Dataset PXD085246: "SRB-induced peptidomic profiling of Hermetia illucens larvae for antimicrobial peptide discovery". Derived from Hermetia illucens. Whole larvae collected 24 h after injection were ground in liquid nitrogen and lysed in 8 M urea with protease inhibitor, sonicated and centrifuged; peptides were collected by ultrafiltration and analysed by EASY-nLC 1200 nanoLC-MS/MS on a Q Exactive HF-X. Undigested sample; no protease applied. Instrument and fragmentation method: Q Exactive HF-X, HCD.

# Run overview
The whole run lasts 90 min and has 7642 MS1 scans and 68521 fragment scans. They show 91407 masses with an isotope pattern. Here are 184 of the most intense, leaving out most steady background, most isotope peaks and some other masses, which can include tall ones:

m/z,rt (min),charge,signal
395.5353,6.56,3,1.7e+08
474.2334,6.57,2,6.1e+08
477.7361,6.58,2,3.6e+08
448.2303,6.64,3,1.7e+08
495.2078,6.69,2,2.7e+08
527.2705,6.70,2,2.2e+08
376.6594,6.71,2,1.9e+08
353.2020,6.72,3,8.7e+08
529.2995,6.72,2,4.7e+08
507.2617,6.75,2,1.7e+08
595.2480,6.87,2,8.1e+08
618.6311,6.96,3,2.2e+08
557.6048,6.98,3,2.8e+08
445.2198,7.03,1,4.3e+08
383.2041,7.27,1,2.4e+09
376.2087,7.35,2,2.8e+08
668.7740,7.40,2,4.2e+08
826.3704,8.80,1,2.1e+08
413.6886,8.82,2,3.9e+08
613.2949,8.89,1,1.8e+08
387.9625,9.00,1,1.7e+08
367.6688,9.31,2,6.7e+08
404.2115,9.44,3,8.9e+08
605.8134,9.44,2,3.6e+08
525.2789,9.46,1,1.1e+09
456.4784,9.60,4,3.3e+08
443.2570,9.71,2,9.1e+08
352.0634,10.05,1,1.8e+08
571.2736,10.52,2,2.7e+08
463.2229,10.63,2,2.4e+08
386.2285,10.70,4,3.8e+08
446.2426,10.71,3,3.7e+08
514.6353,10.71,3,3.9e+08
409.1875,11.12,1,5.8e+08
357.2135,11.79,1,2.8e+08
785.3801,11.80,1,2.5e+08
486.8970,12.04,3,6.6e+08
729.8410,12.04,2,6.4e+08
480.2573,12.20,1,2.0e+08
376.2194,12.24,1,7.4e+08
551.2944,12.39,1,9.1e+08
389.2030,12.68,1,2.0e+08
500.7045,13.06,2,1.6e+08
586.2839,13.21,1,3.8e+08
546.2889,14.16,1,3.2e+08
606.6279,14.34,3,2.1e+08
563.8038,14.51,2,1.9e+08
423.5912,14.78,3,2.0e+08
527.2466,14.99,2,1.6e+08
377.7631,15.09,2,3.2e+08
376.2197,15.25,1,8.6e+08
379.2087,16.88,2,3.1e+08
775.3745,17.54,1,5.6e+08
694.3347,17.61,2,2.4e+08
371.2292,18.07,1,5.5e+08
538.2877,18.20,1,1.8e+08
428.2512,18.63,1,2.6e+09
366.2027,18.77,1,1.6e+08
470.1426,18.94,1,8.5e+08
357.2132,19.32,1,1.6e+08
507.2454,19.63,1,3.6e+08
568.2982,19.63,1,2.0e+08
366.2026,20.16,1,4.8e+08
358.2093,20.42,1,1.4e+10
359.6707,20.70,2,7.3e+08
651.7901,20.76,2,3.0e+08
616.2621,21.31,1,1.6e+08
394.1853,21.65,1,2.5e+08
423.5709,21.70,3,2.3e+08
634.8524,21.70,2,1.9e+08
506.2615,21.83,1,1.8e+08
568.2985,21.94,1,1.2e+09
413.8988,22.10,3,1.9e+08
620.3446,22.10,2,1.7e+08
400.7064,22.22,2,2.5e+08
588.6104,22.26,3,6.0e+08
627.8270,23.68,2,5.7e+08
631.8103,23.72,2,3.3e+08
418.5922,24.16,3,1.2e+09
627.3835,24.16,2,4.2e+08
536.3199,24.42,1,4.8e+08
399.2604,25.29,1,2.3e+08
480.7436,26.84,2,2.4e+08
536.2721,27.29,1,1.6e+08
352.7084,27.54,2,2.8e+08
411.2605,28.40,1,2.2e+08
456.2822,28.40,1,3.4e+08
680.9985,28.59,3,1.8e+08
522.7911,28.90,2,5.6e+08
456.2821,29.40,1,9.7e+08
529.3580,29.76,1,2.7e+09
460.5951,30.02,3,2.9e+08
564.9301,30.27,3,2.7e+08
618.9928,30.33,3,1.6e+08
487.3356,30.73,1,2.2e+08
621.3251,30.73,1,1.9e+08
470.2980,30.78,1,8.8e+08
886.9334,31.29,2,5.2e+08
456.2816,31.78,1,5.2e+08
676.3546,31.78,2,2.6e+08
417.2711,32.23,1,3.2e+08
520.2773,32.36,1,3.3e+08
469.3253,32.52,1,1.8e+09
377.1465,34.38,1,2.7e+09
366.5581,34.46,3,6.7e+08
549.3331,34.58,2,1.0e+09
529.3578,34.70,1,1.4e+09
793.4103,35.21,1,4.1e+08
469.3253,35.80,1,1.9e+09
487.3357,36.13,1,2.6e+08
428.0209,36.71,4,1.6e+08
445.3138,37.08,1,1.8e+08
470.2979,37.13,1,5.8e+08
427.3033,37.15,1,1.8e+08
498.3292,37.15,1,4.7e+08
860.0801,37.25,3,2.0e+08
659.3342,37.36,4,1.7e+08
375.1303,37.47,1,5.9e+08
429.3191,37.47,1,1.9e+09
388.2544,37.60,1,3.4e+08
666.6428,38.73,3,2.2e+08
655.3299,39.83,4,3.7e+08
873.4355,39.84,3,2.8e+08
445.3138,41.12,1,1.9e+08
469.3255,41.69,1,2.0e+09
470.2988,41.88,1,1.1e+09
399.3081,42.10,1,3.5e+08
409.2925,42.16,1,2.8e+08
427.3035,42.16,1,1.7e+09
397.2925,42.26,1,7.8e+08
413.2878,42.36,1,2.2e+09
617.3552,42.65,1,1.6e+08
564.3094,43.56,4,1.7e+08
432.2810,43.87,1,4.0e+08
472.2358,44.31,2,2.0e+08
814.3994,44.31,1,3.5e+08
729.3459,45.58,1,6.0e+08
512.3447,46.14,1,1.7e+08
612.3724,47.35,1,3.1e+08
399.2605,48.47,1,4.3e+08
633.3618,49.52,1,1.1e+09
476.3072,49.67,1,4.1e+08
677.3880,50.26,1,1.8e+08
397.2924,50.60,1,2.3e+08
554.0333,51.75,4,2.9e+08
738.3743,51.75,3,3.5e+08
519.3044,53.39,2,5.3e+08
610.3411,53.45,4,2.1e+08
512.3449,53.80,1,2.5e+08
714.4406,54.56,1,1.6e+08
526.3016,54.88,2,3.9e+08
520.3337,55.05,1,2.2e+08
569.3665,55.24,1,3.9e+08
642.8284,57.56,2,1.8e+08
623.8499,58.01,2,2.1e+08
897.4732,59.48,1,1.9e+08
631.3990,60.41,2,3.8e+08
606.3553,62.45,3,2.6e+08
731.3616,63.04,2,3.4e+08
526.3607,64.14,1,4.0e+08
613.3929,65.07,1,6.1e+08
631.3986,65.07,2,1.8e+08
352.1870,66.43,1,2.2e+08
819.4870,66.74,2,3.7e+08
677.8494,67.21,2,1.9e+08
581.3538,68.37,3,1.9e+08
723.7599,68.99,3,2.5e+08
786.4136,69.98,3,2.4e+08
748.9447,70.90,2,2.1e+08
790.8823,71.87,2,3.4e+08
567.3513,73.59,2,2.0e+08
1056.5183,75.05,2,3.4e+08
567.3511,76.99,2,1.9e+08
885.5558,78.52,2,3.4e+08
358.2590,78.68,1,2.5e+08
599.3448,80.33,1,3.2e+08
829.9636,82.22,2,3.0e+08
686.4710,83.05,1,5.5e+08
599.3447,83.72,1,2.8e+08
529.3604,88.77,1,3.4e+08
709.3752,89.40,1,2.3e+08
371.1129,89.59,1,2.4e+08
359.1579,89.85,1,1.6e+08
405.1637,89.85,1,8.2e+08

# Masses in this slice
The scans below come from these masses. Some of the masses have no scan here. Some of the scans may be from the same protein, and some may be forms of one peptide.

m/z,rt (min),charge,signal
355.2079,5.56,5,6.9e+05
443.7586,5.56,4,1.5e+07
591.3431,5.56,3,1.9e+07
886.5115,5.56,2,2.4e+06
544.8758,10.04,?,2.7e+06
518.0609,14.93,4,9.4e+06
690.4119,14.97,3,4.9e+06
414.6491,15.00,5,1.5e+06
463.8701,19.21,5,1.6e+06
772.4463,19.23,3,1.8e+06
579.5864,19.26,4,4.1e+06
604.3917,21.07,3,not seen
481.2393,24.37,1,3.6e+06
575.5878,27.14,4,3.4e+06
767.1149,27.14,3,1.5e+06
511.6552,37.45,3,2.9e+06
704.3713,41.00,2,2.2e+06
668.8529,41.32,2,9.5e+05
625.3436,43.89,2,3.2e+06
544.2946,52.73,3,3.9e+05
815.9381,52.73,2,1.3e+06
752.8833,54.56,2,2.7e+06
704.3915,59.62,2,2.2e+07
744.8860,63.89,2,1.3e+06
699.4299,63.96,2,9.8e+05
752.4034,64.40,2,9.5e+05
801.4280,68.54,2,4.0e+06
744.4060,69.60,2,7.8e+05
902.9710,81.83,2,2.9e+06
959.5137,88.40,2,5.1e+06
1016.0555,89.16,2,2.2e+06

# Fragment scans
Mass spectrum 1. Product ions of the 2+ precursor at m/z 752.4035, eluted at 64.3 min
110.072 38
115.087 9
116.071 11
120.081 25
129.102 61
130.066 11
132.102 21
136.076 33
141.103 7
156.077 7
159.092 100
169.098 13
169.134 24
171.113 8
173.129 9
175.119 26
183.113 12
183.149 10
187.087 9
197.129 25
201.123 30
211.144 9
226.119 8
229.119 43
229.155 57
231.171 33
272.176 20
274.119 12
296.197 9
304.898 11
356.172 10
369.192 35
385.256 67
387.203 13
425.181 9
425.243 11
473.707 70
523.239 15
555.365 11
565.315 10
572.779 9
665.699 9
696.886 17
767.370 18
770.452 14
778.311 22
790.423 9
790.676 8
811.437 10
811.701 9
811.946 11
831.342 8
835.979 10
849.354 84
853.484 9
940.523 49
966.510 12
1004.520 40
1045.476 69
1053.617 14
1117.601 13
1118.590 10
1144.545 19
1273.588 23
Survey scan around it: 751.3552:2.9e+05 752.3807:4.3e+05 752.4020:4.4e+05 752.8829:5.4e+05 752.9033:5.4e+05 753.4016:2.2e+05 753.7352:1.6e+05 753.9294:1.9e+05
Annotation: 175.119 y1, 385.256 y3, 555.365 y5, 770.452 y7, 1004.520 y9, 1117.601 y10, 201.123 b2, 387.203 b3, 853.484 y8-CH4SO, 940.523 y9-CH4SO, 183.113 b2-H2O, 369.192 b3-H2O, 173.129 a2, 159.092 immonium W
Plausible peptides:
  LSWISM[+15.9949]NTGIPIR, almost certain, 99%
Another precursor seems to contribute: AFHGSYDAPVVEVL, charge 2, m/z 752.38; its peaks: 132.102 y1, 231.171 y2, 356.172 b3, 778.311 b7, 849.354 b8, 1045.476 b10, 1144.545 b11, 1273.588 b12

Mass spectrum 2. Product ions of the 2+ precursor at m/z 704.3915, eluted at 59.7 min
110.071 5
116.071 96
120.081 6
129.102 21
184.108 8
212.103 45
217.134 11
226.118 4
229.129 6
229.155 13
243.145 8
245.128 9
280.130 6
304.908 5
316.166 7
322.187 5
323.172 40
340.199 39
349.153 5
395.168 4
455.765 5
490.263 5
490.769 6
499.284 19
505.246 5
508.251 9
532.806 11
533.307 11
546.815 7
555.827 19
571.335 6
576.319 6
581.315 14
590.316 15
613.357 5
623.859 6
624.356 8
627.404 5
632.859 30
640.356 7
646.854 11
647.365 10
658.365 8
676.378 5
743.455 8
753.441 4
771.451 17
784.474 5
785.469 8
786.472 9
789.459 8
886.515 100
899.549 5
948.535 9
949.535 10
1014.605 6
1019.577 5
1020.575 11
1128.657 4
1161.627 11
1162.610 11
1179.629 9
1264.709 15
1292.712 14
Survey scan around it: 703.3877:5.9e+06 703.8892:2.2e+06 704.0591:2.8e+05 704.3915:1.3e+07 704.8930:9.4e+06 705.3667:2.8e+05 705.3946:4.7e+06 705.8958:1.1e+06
Annotation: 116.071 y1, 229.155 y2, 789.459 y7, 886.515 y8, 1014.605 y9, 1128.657 y10, 613.357 y11^2+, 280.130 b3, 490.263 b9^2+, 1179.629 b11, 590.316 b11^2+, 1292.712 b12, 646.854 b12^2+, 771.451 y7-H2O, 555.827 y10-H2O^2+, 640.356 y12-NH3^2+, 505.246 b5-NH3, 1161.627 b11-H2O, 1162.610 b11-NH3, 581.315 b11-H2O^2+, 1264.709 a12, 184.108 internal PN-CO, 212.103 internal PN, 243.145 internal NK, 340.199 internal PNK, 571.335 internal PGRFL, 658.365 internal PGRFLS, 120.081 immonium F
Plausible peptides:
  [-17.0265]-QAPNKPGRFLSLP, almost certain, 99%

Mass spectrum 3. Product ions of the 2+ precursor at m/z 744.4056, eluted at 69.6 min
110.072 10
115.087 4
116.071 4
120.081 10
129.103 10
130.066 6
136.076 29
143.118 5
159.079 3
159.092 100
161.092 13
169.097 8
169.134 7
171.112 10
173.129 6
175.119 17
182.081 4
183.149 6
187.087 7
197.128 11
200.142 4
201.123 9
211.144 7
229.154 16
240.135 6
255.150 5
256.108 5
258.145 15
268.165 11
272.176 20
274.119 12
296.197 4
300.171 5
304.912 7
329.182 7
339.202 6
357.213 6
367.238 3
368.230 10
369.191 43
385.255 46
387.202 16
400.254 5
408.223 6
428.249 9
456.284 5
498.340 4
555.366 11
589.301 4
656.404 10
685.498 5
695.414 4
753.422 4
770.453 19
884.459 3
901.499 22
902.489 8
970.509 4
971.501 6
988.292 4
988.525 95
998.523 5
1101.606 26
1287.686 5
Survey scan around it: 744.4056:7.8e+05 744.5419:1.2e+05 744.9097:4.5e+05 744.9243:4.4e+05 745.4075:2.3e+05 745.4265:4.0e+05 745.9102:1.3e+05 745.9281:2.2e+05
Against scan 1, the neutral mass is about 16.00 Da lighter. Recurring here: that scan's b2, b3, y1, y3, y5 and y7. Moved by the same mass: scan 1's y9 to 988.525, y10 to 1101.606.
Annotation: 175.119 y1, 385.255 y3, 498.340 y4, 555.366 y5, 656.404 y6, 770.453 y7, 901.499 y8, 988.525 y9, 1101.606 y10, 1287.686 y11, 201.123 b2, 387.202 b3, 368.230 y3-NH3, 753.422 y7-NH3, 884.459 y8-NH3, 970.509 y9-H2O, 971.501 y9-NH3, 369.191 b3-H2O, 173.129 a2, 143.118 internal GI-CO, 171.112 internal GI, 183.149 internal IP-CO, 211.144 internal IP, 256.108 internal SW-H2O, 268.165 internal GIP, 272.176 internal WI-CO, 274.119 internal SW, 300.171 internal WI, 159.092 immonium W
Plausible peptides:
  LSWISMNTGIPIR, almost certain, 99%

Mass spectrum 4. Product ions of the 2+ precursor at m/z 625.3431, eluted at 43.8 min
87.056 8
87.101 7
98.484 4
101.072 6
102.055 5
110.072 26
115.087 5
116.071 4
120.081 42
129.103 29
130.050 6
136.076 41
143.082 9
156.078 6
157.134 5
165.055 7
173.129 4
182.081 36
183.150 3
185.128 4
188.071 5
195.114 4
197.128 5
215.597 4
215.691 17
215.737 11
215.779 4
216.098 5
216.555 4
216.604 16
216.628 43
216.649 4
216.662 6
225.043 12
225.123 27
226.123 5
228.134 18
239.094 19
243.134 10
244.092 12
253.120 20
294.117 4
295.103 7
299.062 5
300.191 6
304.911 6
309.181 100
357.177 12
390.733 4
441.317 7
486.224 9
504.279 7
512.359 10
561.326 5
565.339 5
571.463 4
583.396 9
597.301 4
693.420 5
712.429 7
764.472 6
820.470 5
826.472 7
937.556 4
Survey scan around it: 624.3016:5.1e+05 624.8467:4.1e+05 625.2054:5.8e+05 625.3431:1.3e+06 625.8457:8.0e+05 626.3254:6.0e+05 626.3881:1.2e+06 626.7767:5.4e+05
Annotation: 182.081 y1, 253.120 y2, 565.339 y5, 693.420 y6, 764.472 y7, 504.279 y9^2+, 130.050 b1, 243.134 b2, 357.177 b3, 486.224 b4, 225.123 b2-H2O, 102.055 a1, 441.317 internal AKKI, 87.056 immonium N, 136.076 immonium Y
Plausible peptides:
  [+42.0106]-SLNEAKKIAAY, almost certain, 99%

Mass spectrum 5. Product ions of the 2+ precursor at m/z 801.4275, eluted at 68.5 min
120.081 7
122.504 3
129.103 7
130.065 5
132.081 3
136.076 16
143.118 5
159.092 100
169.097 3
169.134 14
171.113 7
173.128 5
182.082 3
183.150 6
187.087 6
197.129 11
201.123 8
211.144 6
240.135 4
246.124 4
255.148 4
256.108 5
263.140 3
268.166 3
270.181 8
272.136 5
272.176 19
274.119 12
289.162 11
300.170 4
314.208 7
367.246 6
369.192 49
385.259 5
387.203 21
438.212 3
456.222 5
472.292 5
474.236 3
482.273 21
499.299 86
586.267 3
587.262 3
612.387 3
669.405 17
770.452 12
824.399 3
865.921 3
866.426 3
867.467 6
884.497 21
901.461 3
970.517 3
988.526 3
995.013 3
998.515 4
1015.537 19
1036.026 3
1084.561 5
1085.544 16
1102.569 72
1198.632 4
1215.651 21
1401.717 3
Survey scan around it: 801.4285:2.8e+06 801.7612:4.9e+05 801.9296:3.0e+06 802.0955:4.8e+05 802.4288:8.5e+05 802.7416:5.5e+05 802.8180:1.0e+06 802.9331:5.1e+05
Compared with scan 3, this peptide measures about 114.04 Da heavier. The peaks in common include that scan's b2 and b3. Moved by the same mass: scan 3's y1 to 289.162 (y2 here), y3 to 499.299 (y4 here), y4 to 612.387 (y5 here), y5 to 669.405 (y6 here), y6 to 770.452 (y7 here).
Annotation: 289.162 y2, 499.299 y4, 612.387 y5, 669.405 y6, 770.452 y7, 884.497 y8, 1015.537 y9, 1102.569 y10, 1215.651 y11, 201.123 b2, 387.203 b3, 272.136 y2-NH3, 867.467 y8-NH3, 998.515 y9-NH3, 1084.561 y10-H2O, 1198.632 y11-NH3, 369.192 b3-H2O, 482.273 b4-H2O, 1085.544 b10-H2O, 173.128 a2, 143.118 internal GI-CO, 171.113 internal GI, 183.150 internal IP-CO, 211.144 internal IP, 246.124 internal SW-CO, 256.108 internal SW-H2O, 268.166 internal GIP, 272.176 internal WI-CO, 274.119 internal SW, 300.170 internal WI, 367.246 internal PIR, 474.236 internal SWIS, 159.092 immonium W
Plausible peptides:
  LSWISMNTGIPIRN, almost certain, 99%

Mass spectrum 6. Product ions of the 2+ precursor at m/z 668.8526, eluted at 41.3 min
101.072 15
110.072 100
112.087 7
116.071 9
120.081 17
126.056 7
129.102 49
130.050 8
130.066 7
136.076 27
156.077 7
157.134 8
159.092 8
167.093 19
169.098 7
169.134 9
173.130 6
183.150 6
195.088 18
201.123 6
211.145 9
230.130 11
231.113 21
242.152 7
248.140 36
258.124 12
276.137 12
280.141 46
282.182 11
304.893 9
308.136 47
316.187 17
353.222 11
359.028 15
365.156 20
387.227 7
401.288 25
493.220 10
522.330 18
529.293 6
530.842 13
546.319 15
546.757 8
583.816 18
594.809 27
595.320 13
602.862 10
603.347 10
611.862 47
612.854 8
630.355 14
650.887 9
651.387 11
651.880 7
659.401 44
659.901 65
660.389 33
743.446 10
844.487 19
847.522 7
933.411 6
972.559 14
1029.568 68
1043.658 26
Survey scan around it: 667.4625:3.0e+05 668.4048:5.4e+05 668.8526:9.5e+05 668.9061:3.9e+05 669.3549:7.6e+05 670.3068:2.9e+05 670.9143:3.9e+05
Annotation: 401.288 y3, 630.355 y5, 743.446 y6, 844.487 y7, 972.559 y8, 1029.568 y9, 583.816 y10^2+, 308.136 b3, 365.156 b4, 493.220 b5, 546.757 b10^2+, 280.141 a3, 101.072 immonium Q, 110.072 immonium H, 112.087 immonium R-NH3
Plausible peptides:
  [+42.0106]-AGHGQTINDRLL, almost certain, 99%

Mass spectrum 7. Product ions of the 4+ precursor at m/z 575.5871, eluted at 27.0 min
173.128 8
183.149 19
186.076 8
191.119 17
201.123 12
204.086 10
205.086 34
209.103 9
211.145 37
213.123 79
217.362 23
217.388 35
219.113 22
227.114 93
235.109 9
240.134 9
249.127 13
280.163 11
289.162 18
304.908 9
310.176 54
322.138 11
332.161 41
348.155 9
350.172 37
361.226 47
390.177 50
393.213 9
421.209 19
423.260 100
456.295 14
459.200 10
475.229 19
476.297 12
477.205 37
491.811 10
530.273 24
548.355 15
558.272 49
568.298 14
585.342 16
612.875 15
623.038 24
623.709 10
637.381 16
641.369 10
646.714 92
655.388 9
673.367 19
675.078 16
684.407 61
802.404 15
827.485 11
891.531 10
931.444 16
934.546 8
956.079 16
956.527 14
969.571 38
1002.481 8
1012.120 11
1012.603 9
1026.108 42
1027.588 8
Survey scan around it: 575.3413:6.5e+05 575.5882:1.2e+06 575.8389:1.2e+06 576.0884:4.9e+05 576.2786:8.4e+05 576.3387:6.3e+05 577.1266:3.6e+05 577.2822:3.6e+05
Annotation: 249.127 y2, 655.388 b6, 456.295 b8^2+, 491.811 b9^2+, 548.355 b10^2+, 612.875 b11^2+, 585.342 b16^3+, 623.038 b17^3+, 969.571 b18^2+, 646.714 b18^3+, 1026.108 b19^2+, 684.407 b19^3+, 191.119 b4-H2O^2+, 637.381 b6-H2O
Plausible peptides:
  AAQKKQKKALESTNARLALVM, highly likely, 90%

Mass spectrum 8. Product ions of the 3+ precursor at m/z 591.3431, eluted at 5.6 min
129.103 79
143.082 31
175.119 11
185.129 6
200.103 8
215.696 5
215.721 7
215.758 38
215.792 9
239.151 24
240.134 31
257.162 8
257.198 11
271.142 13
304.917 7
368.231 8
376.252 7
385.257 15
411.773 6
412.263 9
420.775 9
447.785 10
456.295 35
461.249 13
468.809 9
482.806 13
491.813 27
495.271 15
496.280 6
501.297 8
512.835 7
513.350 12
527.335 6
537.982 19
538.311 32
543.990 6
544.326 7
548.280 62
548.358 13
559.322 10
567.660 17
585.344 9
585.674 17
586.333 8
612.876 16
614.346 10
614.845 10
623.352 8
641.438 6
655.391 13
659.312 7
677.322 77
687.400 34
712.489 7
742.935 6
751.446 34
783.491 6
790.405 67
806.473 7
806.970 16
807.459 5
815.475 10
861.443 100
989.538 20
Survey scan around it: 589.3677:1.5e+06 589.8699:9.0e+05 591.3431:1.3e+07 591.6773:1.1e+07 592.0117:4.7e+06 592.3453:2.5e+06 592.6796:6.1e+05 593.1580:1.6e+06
Relative to scan 7, the neutral mass is about 527.31 Da lighter. The peaks in common include scan 7's b6, b8^2+, b9^2+, b10^2+ and b11^2+.
Annotation: 175.119 y1, 461.249 y4, 548.280 y5, 677.322 y6, 790.405 y7, 861.443 y8, 989.538 y9, 495.271 y9^2+, 559.322 y10^2+, 623.352 y11^2+, 687.400 y12^2+, 751.446 y13^2+, 501.297 y13^3+, 815.475 y14^2+, 543.990 y14^3+, 143.082 b2, 271.142 b3, 527.335 b5, 655.391 b6, 783.491 b7, 456.295 b8^2+, 491.813 b9^2+, 548.358 b10^2+, 612.876 b11^2+, 659.312 y6-H2O, 614.346 y11-H2O^2+, 614.845 y11-NH3^2+, 742.935 y13-NH3^2+, 806.473 y14-H2O^2+, 806.970 y14-NH3^2+, 447.785 b8-NH3^2+, 482.806 b9-H2O^2+, 585.344 p-H2O^3+, 585.674 p-NH3^3+, 185.129 internal AL, 200.103 internal AQ, 257.162 internal QK, 257.198 internal KK, 385.257 internal QKK, 513.350 internal KKQK, 544.326 y14^3+ isotope
Plausible peptides:
  AAQKKQKKALESTNAR, almost certain, 99%

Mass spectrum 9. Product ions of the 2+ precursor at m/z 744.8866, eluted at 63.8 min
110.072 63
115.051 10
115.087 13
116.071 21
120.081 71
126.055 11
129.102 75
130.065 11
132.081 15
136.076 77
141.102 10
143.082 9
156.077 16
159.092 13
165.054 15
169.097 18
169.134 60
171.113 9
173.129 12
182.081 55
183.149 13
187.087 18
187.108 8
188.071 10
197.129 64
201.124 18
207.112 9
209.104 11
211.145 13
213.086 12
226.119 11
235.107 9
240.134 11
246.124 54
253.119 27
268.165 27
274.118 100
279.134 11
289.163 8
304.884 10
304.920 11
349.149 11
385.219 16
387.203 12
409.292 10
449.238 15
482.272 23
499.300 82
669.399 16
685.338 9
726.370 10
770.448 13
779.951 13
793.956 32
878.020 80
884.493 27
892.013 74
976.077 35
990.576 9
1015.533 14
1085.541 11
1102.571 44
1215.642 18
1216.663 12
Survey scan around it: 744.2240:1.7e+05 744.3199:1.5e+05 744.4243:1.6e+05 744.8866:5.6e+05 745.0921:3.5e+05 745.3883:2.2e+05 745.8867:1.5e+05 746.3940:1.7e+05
Relative to scan 5, the neutral mass is about 113.08 Da lighter. Recurring here: that scan's y2, y4, y6, y7, y8, y9, y10 and y11. Moved by the same mass: scan 5's b3 to 274.118 (b2 here).
Annotation: 289.163 y2, 499.300 y4, 669.399 y6, 770.448 y7, 884.493 y8, 1015.533 y9, 1102.571 y10, 1215.642 y11, 274.118 b2, 387.203 b3, 115.051 y1-H2O, 385.219 y3-NH3, 482.272 y4-NH3, 1085.541 y10-NH3, 246.124 a2, 268.165 internal GIP, 159.092 immonium W
Plausible peptides:
  SWISMNTGIPIRN, almost certain, 99%

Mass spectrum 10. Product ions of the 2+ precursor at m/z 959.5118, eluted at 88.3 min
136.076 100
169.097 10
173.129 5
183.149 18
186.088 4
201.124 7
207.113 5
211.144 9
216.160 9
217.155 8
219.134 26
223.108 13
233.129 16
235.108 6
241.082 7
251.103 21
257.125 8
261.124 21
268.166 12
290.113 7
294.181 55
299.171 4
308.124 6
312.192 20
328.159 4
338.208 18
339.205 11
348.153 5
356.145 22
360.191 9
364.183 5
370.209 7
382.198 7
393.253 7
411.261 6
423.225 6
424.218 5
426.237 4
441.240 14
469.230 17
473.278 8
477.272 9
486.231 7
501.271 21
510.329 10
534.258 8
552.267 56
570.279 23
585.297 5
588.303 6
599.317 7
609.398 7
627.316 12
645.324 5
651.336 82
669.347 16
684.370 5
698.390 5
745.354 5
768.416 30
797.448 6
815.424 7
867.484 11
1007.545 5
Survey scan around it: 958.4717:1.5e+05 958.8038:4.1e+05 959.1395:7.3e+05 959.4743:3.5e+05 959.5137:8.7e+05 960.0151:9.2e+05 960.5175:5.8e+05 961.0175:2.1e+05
Annotation: 219.134 y2, 382.198 y3, 356.145 b3, 469.230 b4, 570.279 b5, 669.347 b6, 768.416 b7, 867.484 b8, 201.124 y2-H2O, 364.183 y3-H2O, 241.082 b2-H2O, 552.267 b5-H2O, 651.336 b6-H2O, 1007.545 b10-H2O, 183.149 internal PI-CO, 186.088 internal GQ, 207.113 internal AY-CO, 211.144 internal PI, 223.108 internal YS-CO, 235.108 internal AY, 251.103 internal YS, 257.125 internal AGQ, 294.181 internal PIT-H2O, 299.171 internal GQI, 312.192 internal PIT, 370.209 internal AGQI, 411.261 internal PITV, 510.329 internal PITVV, 609.398 internal PITVVV, 136.076 immonium Y
Plausible peptides:
  [+42.0106]-SEPITVVVTGAAGQIAYSL, highly likely, 90%

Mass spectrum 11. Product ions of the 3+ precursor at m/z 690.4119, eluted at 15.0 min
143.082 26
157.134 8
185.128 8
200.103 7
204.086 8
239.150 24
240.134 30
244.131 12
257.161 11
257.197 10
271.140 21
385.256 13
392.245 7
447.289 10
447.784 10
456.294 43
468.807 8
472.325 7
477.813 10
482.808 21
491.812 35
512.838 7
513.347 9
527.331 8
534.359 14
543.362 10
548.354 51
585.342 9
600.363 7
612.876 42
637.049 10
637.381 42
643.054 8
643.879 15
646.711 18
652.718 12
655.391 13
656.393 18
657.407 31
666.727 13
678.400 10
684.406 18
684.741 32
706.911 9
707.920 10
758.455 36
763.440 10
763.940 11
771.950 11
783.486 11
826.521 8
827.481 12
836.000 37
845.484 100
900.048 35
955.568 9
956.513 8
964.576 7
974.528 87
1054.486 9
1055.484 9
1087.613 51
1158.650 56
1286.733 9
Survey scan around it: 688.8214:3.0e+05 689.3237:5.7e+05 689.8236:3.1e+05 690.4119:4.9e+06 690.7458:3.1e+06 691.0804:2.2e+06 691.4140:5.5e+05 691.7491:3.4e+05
Compared with scan 7, the neutral mass is about 230.11 Da lighter. Shared peaks include that scan's b6, b8^2+, b9^2+, b10^2+ and b11^2+.
Annotation: 472.325 y4, 543.362 y5, 657.407 y6, 758.455 y7, 845.484 y8, 974.528 y9, 1087.613 y10, 1158.650 y11, 1286.733 y12, 643.879 y12^2+, 707.920 y13^2+, 771.950 y14^2+, 836.000 y15^2+, 900.048 y16^2+, 600.363 y16^3+, 643.054 y17^3+, 143.082 b2, 271.140 b3, 527.331 b5, 655.391 b6, 783.486 b7, 392.245 b7^2+, 456.294 b8^2+, 491.812 b9^2+, 548.354 b10^2+, 612.876 b11^2+, 656.393 b12^2+, 706.911 b13^2+, 763.940 b14^2+, 185.128 y2-H2O, 827.481 y8-H2O, 956.513 y9-H2O, 763.440 y14-NH3^2+, 955.568 y17-NH3^2+, 637.381 b6-H2O, 447.289 b8-H2O^2+, 447.784 b8-NH3^2+, 482.808 b9-H2O^2+, 684.406 p-H2O^3+, 684.741 p-NH3^3+, 200.103 internal AQ, 257.161 internal QK, 257.197 internal KK, 385.256 internal QKK
Plausible peptides:
  AAQKKQKKALESTNARLAL, almost certain, 99%

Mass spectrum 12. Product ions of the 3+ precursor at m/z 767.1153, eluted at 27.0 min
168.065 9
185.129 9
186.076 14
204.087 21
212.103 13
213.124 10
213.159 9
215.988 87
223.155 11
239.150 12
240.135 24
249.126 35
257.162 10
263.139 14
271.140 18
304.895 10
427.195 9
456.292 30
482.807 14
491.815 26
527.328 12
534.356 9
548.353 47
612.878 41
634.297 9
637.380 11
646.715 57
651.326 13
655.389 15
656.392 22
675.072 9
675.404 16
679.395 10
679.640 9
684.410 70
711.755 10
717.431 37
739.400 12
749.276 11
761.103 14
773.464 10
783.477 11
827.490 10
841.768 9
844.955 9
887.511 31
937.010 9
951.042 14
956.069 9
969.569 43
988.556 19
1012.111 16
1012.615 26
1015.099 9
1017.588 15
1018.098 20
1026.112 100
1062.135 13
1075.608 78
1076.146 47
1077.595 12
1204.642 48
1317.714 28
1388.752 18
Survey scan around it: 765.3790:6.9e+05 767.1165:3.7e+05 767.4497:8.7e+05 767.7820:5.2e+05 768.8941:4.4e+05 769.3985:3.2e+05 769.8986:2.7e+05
The same neutral mass as scan 7, at another charge and at about the same time. The peaks in common include that scan's b6, b8^2+, b9^2+, b10^2+, b11^2+, b18^2+, b19^2+ and y2.
Annotation: 249.126 y2, 773.464 y7, 887.511 y8, 988.556 y9, 1075.608 y10, 1204.642 y11, 1317.714 y12, 1388.752 y13, 951.042 y17^2+, 1015.099 y18^2+, 271.140 b3, 527.328 b5, 655.389 b6, 783.477 b7, 456.292 b8^2+, 491.815 b9^2+, 548.353 b10^2+, 612.878 b11^2+, 656.392 b12^2+, 969.569 b18^2+, 1026.112 b19^2+, 637.380 b6-H2O, 482.807 b9-H2O^2+, 1017.588 b19-NH3^2+, 761.103 p-H2O^3+, 185.129 internal AL, 213.159 internal LV, 257.162 internal QK, 1018.098 b19-NH3^2+ isotope
Plausible peptides:
  AAQKKQKKALESTNARLALVM, almost certain, 99%

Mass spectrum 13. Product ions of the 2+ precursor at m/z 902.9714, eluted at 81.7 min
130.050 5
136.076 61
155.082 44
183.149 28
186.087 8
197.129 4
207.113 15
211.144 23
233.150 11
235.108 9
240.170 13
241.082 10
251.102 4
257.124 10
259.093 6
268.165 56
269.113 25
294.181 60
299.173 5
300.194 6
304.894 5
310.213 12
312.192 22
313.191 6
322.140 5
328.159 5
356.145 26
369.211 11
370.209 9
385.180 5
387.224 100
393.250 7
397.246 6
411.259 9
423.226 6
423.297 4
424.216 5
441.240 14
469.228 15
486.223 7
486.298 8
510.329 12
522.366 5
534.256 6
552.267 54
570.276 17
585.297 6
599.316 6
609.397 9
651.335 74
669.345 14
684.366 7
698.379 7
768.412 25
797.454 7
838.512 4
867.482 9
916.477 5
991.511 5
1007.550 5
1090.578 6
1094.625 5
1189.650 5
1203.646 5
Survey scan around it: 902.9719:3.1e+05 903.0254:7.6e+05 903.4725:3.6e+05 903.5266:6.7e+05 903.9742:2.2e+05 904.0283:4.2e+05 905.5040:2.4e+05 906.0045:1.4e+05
Relative to scan 10, this peptide measures about 113.08 Da lighter. The peaks in common include scan 10's b3, b4, b5, b6, b7 and b8. Shifted by that mass: that scan's y3 to 269.113 (y2 here).
Annotation: 269.113 y2, 130.050 b1, 259.093 b2, 356.145 b3, 469.228 b4, 570.276 b5, 669.345 b6, 768.412 b7, 867.482 b8, 251.102 y2-H2O, 322.140 y3-H2O, 241.082 b2-H2O, 552.267 b5-H2O, 651.335 b6-H2O, 1007.550 b10-H2O, 257.124 internal AGQ, 294.181 internal PIT-H2O, 299.173 internal GQI, 300.194 internal TVV, 312.192 internal PIT, 328.159 internal AAGQ, 370.209 internal AGQI, 411.259 internal PITV, 510.329 internal PITVV, 609.397 internal PITVVV, 136.076 immonium Y
Plausible peptides:
  [+42.0106]-SEPITVVVTGAAGQIAYS, almost certain, 99%

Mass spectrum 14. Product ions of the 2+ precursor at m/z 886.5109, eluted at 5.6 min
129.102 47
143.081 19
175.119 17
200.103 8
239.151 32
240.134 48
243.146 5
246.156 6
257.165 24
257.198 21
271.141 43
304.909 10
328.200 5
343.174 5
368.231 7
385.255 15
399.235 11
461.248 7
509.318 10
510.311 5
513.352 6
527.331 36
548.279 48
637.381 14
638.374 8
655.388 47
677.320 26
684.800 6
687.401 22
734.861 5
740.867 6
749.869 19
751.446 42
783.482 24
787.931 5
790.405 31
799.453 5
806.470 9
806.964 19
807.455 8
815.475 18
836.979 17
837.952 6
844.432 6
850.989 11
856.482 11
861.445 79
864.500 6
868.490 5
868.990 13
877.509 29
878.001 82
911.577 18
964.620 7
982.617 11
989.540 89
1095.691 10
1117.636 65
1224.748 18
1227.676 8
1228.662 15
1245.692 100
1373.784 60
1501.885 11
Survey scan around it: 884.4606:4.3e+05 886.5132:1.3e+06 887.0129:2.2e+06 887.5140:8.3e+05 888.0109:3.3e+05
The same neutral mass as scan 8, at another charge and at about the same time. The peaks in common include scan 8's y5, y6, y7, y8, y9, y12^2+, y13^2+ and y14^2+.
Annotation: 175.119 y1, 246.156 y2, 461.248 y4, 548.279 y5, 677.320 y6, 790.405 y7, 861.445 y8, 989.540 y9, 1117.636 y10, 1245.692 y11, 1373.784 y12, 687.401 y12^2+, 1501.885 y13, 751.446 y13^2+, 815.475 y14^2+, 850.989 y15^2+, 143.081 b2, 271.141 b3, 399.235 b4, 527.331 b5, 655.388 b6, 783.482 b7, 911.577 b8, 982.617 b9, 1095.691 b10, 1224.748 b11, 799.453 b15^2+, 343.174 y3-NH3, 1227.676 y11-H2O, 1228.662 y11-NH3, 806.470 y14-H2O^2+, 806.964 y14-NH3^2+, 509.318 b5-H2O, 637.381 b6-H2O, 243.146 a3, 877.509 p-H2O^2+, 878.001 p-NH3^2+, 200.103 internal AQ, 257.198 internal KK, 328.200 internal AQK, 385.255 internal QKK, 513.352 internal KKQK
Plausible peptides:
  AAQKKQKKALESTNAR, almost certain, 99%

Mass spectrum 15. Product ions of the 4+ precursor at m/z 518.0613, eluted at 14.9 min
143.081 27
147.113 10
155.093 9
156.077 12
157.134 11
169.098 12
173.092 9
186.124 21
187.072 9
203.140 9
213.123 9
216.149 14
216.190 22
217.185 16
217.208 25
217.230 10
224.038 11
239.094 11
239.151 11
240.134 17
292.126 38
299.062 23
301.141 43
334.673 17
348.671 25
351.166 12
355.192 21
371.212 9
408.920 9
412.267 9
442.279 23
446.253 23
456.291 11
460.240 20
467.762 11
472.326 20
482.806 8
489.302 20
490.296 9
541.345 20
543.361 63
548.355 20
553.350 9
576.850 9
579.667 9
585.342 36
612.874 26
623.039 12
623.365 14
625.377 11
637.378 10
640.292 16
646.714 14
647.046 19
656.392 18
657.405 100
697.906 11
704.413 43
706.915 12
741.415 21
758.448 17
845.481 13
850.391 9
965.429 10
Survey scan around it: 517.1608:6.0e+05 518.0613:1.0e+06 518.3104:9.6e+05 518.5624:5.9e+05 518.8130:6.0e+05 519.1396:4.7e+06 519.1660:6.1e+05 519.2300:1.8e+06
The same neutral mass as scan 11, at another charge and at about the same time. Recurring here: that scan's b11^2+, b12^2+, b13^2+, y4, y5, y6, y7 and y8.
Annotation: 203.140 y2, 472.326 y4, 543.361 y5, 657.405 y6, 758.448 y7, 845.481 y8, 143.081 b2, 456.291 b8^2+, 548.355 b10^2+, 612.874 b11^2+, 408.920 b11^3+, 656.392 b12^2+, 706.915 b13^2+, 585.342 b16^3+, 623.039 b17^3+, 646.714 b18^3+, 371.212 y7-NH3^2+, 637.378 b6-H2O, 482.806 b9-H2O^2+, 697.906 b13-H2O^2+, 412.267 internal ARLA, 647.046 b18^3+ isotope
Plausible peptides:
  AAQKKQKKALESTNARLAL, almost certain, 99%

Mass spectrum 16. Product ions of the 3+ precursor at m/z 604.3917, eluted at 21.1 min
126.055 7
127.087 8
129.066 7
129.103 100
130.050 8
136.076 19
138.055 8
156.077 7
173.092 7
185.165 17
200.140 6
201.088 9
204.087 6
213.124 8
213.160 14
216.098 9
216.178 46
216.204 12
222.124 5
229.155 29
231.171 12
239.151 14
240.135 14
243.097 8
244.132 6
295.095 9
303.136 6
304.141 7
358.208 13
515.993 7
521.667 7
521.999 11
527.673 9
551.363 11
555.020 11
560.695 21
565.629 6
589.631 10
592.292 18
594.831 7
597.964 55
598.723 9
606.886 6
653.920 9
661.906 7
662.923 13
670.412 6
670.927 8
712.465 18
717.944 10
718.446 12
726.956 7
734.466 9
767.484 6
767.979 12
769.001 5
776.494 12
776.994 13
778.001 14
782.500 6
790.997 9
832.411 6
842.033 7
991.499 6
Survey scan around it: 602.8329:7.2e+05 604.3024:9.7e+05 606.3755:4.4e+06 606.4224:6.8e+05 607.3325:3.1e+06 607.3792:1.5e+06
Annotation: 231.171 y2, 606.886 y11^2+, 670.927 y12^2+, 778.001 y14^2+, 842.033 y15^2+, 358.208 b3, 670.412 b12^2+, 734.466 b13^2+, 790.997 b14^2+, 213.160 y2-H2O, 769.001 y14-H2O^2+, 239.151 b2-H2O, 240.135 b2-NH3, 661.906 b12-NH3^2+, 782.500 b14-NH3^2+, 598.723 p-NH3^3+
Plausible peptides:
  KQTLKSLRQGKAKLVL, almost certain, 99%

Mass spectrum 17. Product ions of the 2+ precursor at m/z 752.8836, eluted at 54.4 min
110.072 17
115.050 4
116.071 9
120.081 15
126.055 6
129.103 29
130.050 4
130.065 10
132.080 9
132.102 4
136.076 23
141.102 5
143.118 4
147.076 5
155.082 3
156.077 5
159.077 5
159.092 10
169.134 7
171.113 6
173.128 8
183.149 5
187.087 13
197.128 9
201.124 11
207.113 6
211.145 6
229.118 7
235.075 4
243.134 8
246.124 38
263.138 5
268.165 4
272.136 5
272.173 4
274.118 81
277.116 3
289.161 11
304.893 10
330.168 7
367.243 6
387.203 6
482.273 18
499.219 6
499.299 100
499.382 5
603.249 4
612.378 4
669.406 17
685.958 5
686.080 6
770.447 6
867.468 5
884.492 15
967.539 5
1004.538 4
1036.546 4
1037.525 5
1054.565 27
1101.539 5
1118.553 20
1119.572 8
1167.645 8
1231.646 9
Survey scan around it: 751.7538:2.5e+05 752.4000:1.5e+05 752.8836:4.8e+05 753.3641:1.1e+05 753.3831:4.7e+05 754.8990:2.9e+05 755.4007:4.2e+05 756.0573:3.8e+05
Relative to scan 9, the neutral mass is about 15.99 Da heavier. The peaks in common include that scan's b2, b3, y2, y4, y6, y7 and y8. Shifted by that mass: that scan's y10 to 1118.553, y11 to 1231.646.
Annotation: 289.161 y2, 499.299 y4, 612.378 y5, 669.406 y6, 770.447 y7, 884.492 y8, 1118.553 y10, 1231.646 y11, 274.118 b2, 387.203 b3, 115.050 y1-H2O, 272.136 y2-NH3, 482.273 y4-NH3, 867.468 y8-NH3, 1054.565 y10-CH4SO, 1101.539 y10-NH3, 1167.645 y11-CH4SO, 603.249 b5-H2O, 246.124 a2, 143.118 internal GI-CO, 159.077 internal TG, 171.113 internal GI, 173.128 internal IS-CO, 183.149 internal IP-CO, 201.124 internal IS, 211.145 internal IP, 235.075 internal SM[+15.9949], 268.165 internal GIP, 367.243 internal PIR, 159.092 immonium W
Plausible peptides:
  SWISM[+15.9949]NTGIPIRN, almost certain, 99%

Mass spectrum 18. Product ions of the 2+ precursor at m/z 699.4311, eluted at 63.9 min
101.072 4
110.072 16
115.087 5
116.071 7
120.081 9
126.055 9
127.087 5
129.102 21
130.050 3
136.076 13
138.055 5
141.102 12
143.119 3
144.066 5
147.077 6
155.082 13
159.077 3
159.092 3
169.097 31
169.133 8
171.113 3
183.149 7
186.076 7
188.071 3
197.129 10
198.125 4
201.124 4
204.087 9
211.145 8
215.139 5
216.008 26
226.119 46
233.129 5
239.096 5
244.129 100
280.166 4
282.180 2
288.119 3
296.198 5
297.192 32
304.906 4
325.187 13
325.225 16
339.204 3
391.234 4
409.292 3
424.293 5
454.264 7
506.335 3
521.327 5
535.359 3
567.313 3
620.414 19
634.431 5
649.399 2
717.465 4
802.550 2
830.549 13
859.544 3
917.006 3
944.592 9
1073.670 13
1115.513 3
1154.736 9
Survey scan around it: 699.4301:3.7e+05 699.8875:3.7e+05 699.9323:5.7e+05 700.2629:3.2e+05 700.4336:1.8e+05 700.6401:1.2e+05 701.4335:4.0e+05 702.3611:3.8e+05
Annotation: 147.077 y2, 244.129 y3, 454.264 y5, 1073.670 y11, 155.082 b2, 226.119 b3, 325.187 b4, 649.399 b7, 944.592 b10, 521.327 b11^2+, 1154.736 b12, 339.204 y4-H2O, 127.087 a2, 198.125 a3, 297.192 a4, 282.180 internal LPA, 296.198 internal VPV, 325.225 internal PVK, 424.293 internal VPVK, 506.335 internal PVVPL, 620.414 internal PVKPVV
Plausible peptides:
  GPAVPVKPVVPLPAG, almost certain, 99%

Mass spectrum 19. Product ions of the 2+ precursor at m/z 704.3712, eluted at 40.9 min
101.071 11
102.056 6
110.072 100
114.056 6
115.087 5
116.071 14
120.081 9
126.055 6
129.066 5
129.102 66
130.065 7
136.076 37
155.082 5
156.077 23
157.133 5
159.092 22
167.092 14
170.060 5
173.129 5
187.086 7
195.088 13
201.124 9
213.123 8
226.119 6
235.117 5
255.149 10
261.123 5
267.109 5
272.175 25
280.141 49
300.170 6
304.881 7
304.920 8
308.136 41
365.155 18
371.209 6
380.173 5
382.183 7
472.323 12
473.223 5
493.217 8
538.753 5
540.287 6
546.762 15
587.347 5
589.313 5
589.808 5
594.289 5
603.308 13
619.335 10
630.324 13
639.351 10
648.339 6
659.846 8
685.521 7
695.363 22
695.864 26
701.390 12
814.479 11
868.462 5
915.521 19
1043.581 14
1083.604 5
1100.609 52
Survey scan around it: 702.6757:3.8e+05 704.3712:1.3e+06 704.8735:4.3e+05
Against scan 6, this peptide measures about 71.04 Da heavier. Shared peaks include that scan's b3, b4, b5 and b10^2+. Shifted by that mass: scan 6's y3 to 472.323 (y4 here), y5 to 701.390 (y6 here), y6 to 814.479 (y7 here), y7 to 915.521 (y8 here), y8 to 1043.581 (y9 here).
Annotation: 472.323 y4, 587.347 y5, 701.390 y6, 814.479 y7, 915.521 y8, 1043.581 y9, 1100.609 y10, 619.335 y11^2+, 114.056 b1, 308.136 b3, 365.155 b4, 493.217 b5, 546.762 b10^2+, 603.308 b11^2+, 659.846 b12^2+, 594.289 b11-H2O^2+, 280.141 a3, 695.363 p-H2O^2+, 695.864 p-NH3^2+, 167.092 internal GH-CO, 195.088 internal GH, 101.071 immonium Q, 110.072 immonium H
Plausible peptides:
  [+42.0106]-AGHGQTINDRLLA, almost certain, 99%

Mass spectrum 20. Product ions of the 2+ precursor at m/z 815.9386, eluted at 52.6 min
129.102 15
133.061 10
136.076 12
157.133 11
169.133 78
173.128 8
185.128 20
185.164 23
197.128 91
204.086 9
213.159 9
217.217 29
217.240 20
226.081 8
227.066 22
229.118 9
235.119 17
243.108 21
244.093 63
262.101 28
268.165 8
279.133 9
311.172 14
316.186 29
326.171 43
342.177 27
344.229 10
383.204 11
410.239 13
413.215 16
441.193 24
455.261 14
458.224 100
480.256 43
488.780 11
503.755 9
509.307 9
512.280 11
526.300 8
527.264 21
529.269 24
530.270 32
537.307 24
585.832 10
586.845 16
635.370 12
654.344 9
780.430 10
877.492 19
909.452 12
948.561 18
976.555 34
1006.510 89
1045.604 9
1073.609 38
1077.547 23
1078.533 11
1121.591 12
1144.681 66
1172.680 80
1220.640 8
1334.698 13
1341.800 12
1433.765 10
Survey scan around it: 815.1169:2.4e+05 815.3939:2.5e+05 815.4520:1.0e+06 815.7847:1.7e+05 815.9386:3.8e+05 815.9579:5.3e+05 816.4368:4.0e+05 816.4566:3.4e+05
Annotation: 383.204 y3, 480.256 y4, 909.452 y8, 1006.510 y9, 503.755 y9^2+, 1077.547 y10, 213.159 b2, 455.261 b5, 229.118 y2-NH3, 537.307 b6-NH3, 185.164 a2
Plausible peptides:
  IVGGQVAPPNAFPHQV, highly likely, 90%

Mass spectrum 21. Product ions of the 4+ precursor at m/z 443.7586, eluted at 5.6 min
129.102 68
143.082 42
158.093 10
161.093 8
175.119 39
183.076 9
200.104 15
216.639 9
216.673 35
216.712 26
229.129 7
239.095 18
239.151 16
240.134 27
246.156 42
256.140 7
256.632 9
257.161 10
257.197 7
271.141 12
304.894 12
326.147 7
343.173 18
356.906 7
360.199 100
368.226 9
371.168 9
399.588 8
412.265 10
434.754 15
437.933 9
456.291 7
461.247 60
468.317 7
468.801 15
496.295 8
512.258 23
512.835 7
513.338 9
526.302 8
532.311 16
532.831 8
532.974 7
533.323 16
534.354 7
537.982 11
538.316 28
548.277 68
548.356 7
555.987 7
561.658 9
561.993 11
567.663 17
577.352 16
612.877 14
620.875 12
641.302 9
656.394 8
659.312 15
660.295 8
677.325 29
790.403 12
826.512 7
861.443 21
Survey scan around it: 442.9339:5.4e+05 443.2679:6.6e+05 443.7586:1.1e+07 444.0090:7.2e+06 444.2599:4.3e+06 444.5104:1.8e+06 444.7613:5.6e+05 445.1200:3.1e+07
The same neutral mass as scan 14, at another charge and at about the same time. The peaks in common include that scan's b3, y1, y2, y4, y5, y6, y7 and y8.
Annotation: 175.119 y1, 246.156 y2, 360.199 y3, 461.247 y4, 548.277 y5, 677.325 y6, 790.403 y7, 861.443 y8, 567.663 y15^3+, 143.082 b2, 271.141 b3, 456.291 b8^2+, 548.356 b10^2+, 612.877 b11^2+, 656.394 b12^2+, 437.933 b12^3+, 158.093 y1-NH3, 229.129 y2-NH3, 343.173 y3-NH3, 659.312 y6-H2O, 660.295 y6-NH3, 200.104 internal AQ, 257.161 internal QK, 257.197 internal KK
Plausible peptides:
  AAQKKQKKALESTNAR, almost certain, 99%

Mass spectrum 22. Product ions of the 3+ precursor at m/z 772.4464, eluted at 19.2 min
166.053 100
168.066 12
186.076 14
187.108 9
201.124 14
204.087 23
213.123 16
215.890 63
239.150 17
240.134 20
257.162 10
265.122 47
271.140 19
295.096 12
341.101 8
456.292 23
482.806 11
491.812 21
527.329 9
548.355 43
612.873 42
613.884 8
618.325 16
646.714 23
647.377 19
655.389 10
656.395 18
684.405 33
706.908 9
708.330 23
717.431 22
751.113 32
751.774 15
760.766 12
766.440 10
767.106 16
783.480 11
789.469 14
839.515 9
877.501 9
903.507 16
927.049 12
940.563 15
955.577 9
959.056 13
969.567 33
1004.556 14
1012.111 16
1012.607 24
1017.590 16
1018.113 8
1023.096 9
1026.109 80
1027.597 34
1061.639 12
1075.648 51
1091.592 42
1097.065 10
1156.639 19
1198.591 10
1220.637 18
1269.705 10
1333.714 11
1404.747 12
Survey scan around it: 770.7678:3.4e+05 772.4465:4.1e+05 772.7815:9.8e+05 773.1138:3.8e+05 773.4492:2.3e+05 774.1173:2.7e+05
Against scan 12, this peptide measures about 15.99 Da heavier. Shared peaks include that scan's b7, b8^2+, b9^2+, b10^2+, b11^2+, b12^2+, b18^2+ and b19^2+. Shifted by that mass: scan 12's y2 to 265.122, y7 to 789.469, y8 to 903.507, y9 to 1004.556, y10 to 1091.592.
Annotation: 166.053 y1, 265.122 y2, 789.469 y7, 903.507 y8, 1004.556 y9, 1091.592 y10, 1220.637 y11, 1333.714 y12, 1404.747 y13, 959.056 y17^2+, 1023.096 y18^2+, 271.140 b3, 527.329 b5, 655.389 b6, 783.480 b7, 456.292 b8^2+, 491.812 b9^2+, 548.355 b10^2+, 612.873 b11^2+, 656.395 b12^2+, 706.908 b13^2+, 877.501 b16^2+, 969.567 b18^2+, 1026.109 b19^2+, 1075.648 b20^2+, 201.124 y2-CH4SO, 839.515 y8-CH4SO, 940.563 y9-CH4SO, 1156.639 y11-CH4SO, 927.049 y17-CH4SO^2+, 482.806 b9-H2O^2+, 647.377 b12-H2O^2+, 1017.590 b19-NH3^2+, 751.113 p-CH4SO^3+, 766.440 p-H2O^3+, 257.162 internal QK
Plausible peptides:
  AAQKKQKKALESTNARLALVM[+15.9949], almost certain, 99%

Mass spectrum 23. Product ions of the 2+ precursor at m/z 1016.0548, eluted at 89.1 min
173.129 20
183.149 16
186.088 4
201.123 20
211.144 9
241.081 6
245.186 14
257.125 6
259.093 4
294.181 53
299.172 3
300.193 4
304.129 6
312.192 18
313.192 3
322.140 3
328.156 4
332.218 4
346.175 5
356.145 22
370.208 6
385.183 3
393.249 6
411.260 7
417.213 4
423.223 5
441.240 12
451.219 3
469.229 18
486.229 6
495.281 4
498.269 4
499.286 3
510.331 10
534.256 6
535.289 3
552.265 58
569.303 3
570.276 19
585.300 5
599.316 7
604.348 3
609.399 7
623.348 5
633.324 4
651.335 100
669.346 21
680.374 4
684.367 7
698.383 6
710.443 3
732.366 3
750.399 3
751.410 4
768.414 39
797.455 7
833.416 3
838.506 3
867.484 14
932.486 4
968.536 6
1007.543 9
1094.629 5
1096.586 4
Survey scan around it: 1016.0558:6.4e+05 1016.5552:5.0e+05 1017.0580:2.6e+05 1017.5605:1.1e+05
Relative to scan 10, this peptide measures about 113.09 Da heavier. Recurring here: that scan's b3, b4, b5, b6, b7 and b8. Moved by the same mass: scan 10's y2 to 332.218 (y3 here), y3 to 495.281 (y4 here).
Annotation: 245.186 y2, 332.218 y3, 495.281 y4, 259.093 b2, 356.145 b3, 469.229 b4, 570.276 b5, 669.346 b6, 768.414 b7, 867.484 b8, 968.536 b9, 1096.586 b11, 241.081 b2-H2O, 451.219 b4-H2O, 552.265 b5-H2O, 651.335 b6-H2O, 750.399 b7-H2O, 1007.543 p-NH3^2+, 173.129 internal TV-CO, 183.149 internal PI-CO, 186.088 internal GQ, 201.123 internal TV, 211.144 internal PI, 257.125 internal AGQ, 294.181 internal PIT-H2O, 299.172 internal GQI, 300.193 internal TVV, 304.129 internal AYS-H2O, 312.192 internal PIT, 322.140 internal AYS, 370.208 internal AGQI, 411.260 internal PITV, 510.331 internal PITVV, 609.399 internal PITVVV
Plausible peptides:
  [+42.0106]-SEPITVVVTGAAGQIAYSLL, almost certain, 99%

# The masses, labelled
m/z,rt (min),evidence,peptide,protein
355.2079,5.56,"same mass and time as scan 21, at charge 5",AAQKKQKKALESTNAR,Large ribosomal subunit protein eL30 (A0A7R8Z0S0)
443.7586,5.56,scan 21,AAQKKQKKALESTNAR,Large ribosomal subunit protein eL30 (A0A7R8Z0S0)
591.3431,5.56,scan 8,AAQKKQKKALESTNAR,Large ribosomal subunit protein eL30 (A0A7R8Z0S0)
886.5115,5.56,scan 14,AAQKKQKKALESTNAR,Large ribosomal subunit protein eL30 (A0A7R8Z0S0)
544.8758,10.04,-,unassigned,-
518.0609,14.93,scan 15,AAQKKQKKALESTNARLAL,Large ribosomal subunit protein eL30 (A0A7R8Z0S0)
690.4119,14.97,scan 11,AAQKKQKKALESTNARLAL,Large ribosomal subunit protein eL30 (A0A7R8Z0S0)
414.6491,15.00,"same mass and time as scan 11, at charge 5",AAQKKQKKALESTNARLAL,Large ribosomal subunit protein eL30 (A0A7R8Z0S0)
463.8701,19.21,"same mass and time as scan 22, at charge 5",AAQKKQKKALESTNARLALVM[+15.9949],Large ribosomal subunit protein eL30 (A0A7R8Z0S0)
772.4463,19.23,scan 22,AAQKKQKKALESTNARLALVM[+15.9949],Large ribosomal subunit protein eL30 (A0A7R8Z0S0)
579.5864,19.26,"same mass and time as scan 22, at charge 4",AAQKKQKKALESTNARLALVM[+15.9949],Large ribosomal subunit protein eL30 (A0A7R8Z0S0)
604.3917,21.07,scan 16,KQTLKSLRQGKAKLVL,Large ribosomal subunit protein eL30 (A0A7R8Z0S0)
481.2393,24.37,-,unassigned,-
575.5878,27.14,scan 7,AAQKKQKKALESTNARLALVM,Large ribosomal subunit protein eL30 (A0A7R8Z0S0)
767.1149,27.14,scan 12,AAQKKQKKALESTNARLALVM,Large ribosomal subunit protein eL30 (A0A7R8Z0S0)
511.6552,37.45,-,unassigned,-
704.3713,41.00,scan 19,[+42.0106]-AGHGQTINDRLLA,ENTH domain-containing protein (A0A7R8V7E1)
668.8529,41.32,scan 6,[+42.0106]-AGHGQTINDRLL,ENTH domain-containing protein (A0A7R8V7E1)
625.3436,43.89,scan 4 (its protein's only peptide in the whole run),[+42.0106]-SLNEAKKIAAY,ribose-5-phosphate isomerase (A0A7R8YZ45) (rests on one peptide)
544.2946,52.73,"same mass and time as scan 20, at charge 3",IVGGQVAPPNAFPHQV,Peptidase S1 domain-containing protein (A0A7R8UL68)
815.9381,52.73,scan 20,IVGGQVAPPNAFPHQV,Peptidase S1 domain-containing protein (A0A7R8UL68)
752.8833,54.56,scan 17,SWISM[+15.9949]NTGIPIRN,Peptidase S1 domain-containing protein (A0A7R8UL68)
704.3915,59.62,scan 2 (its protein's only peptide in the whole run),[-17.0265]-QAPNKPGRFLSLP,C-type lectin domain-containing protein (A0A7R8UFM1) (rests on one peptide)
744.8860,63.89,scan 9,SWISMNTGIPIRN,Peptidase S1 domain-containing protein (A0A7R8UL68)
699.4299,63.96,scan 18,GPAVPVKPVVPLPAG,Uncharacterized protein (A0A7R8UM03)
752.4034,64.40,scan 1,LSWISM[+15.9949]NTGIPIR,Peptidase S1 domain-containing protein (A0A7R8UL68)
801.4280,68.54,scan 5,LSWISMNTGIPIRN,Peptidase S1 domain-containing protein (A0A7R8UL68)
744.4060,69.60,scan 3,LSWISMNTGIPIR,Peptidase S1 domain-containing protein (A0A7R8UL68)
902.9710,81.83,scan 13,[+42.0106]-SEPITVVVTGAAGQIAYS,Malate dehydrogenase (A0A7R8YMY6)
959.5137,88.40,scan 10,[+42.0106]-SEPITVVVTGAAGQIAYSL,Malate dehydrogenase (A0A7R8YMY6)
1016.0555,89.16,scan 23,[+42.0106]-SEPITVVVTGAAGQIAYSLL,Malate dehydrogenase (A0A7R8YMY6)

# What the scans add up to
- Scans 1, 3, 5, 9, 17 and 20: 4 peptides of Peptidase S1 domain-containing protein (HERILL_LOCUS5552, A0A7R8UL68). These scans cover residues 54-69 and 282-295 of its 295 residues.
- Scans 6 and 19: 2 peptides of ENTH domain-containing protein (HERILL_LOCUS15744, A0A7R8V7E1). These scans cover residues 2-14 of its 913 residues.
- Scans 7, 8, 11, 12, 14, 15, 16, 21 and 22: 4 peptides of Large ribosomal subunit protein eL30 (HERILL_LOCUS15231, A0A7R8Z0S0). These scans cover residues 74-94 and 104-119 of its 184 residues.
- Scans 10, 13 and 23: 3 peptides of Malate dehydrogenase (HERILL_LOCUS2349, A0A7R8YMY6). These scans cover residues 2-21 of its 333 residues.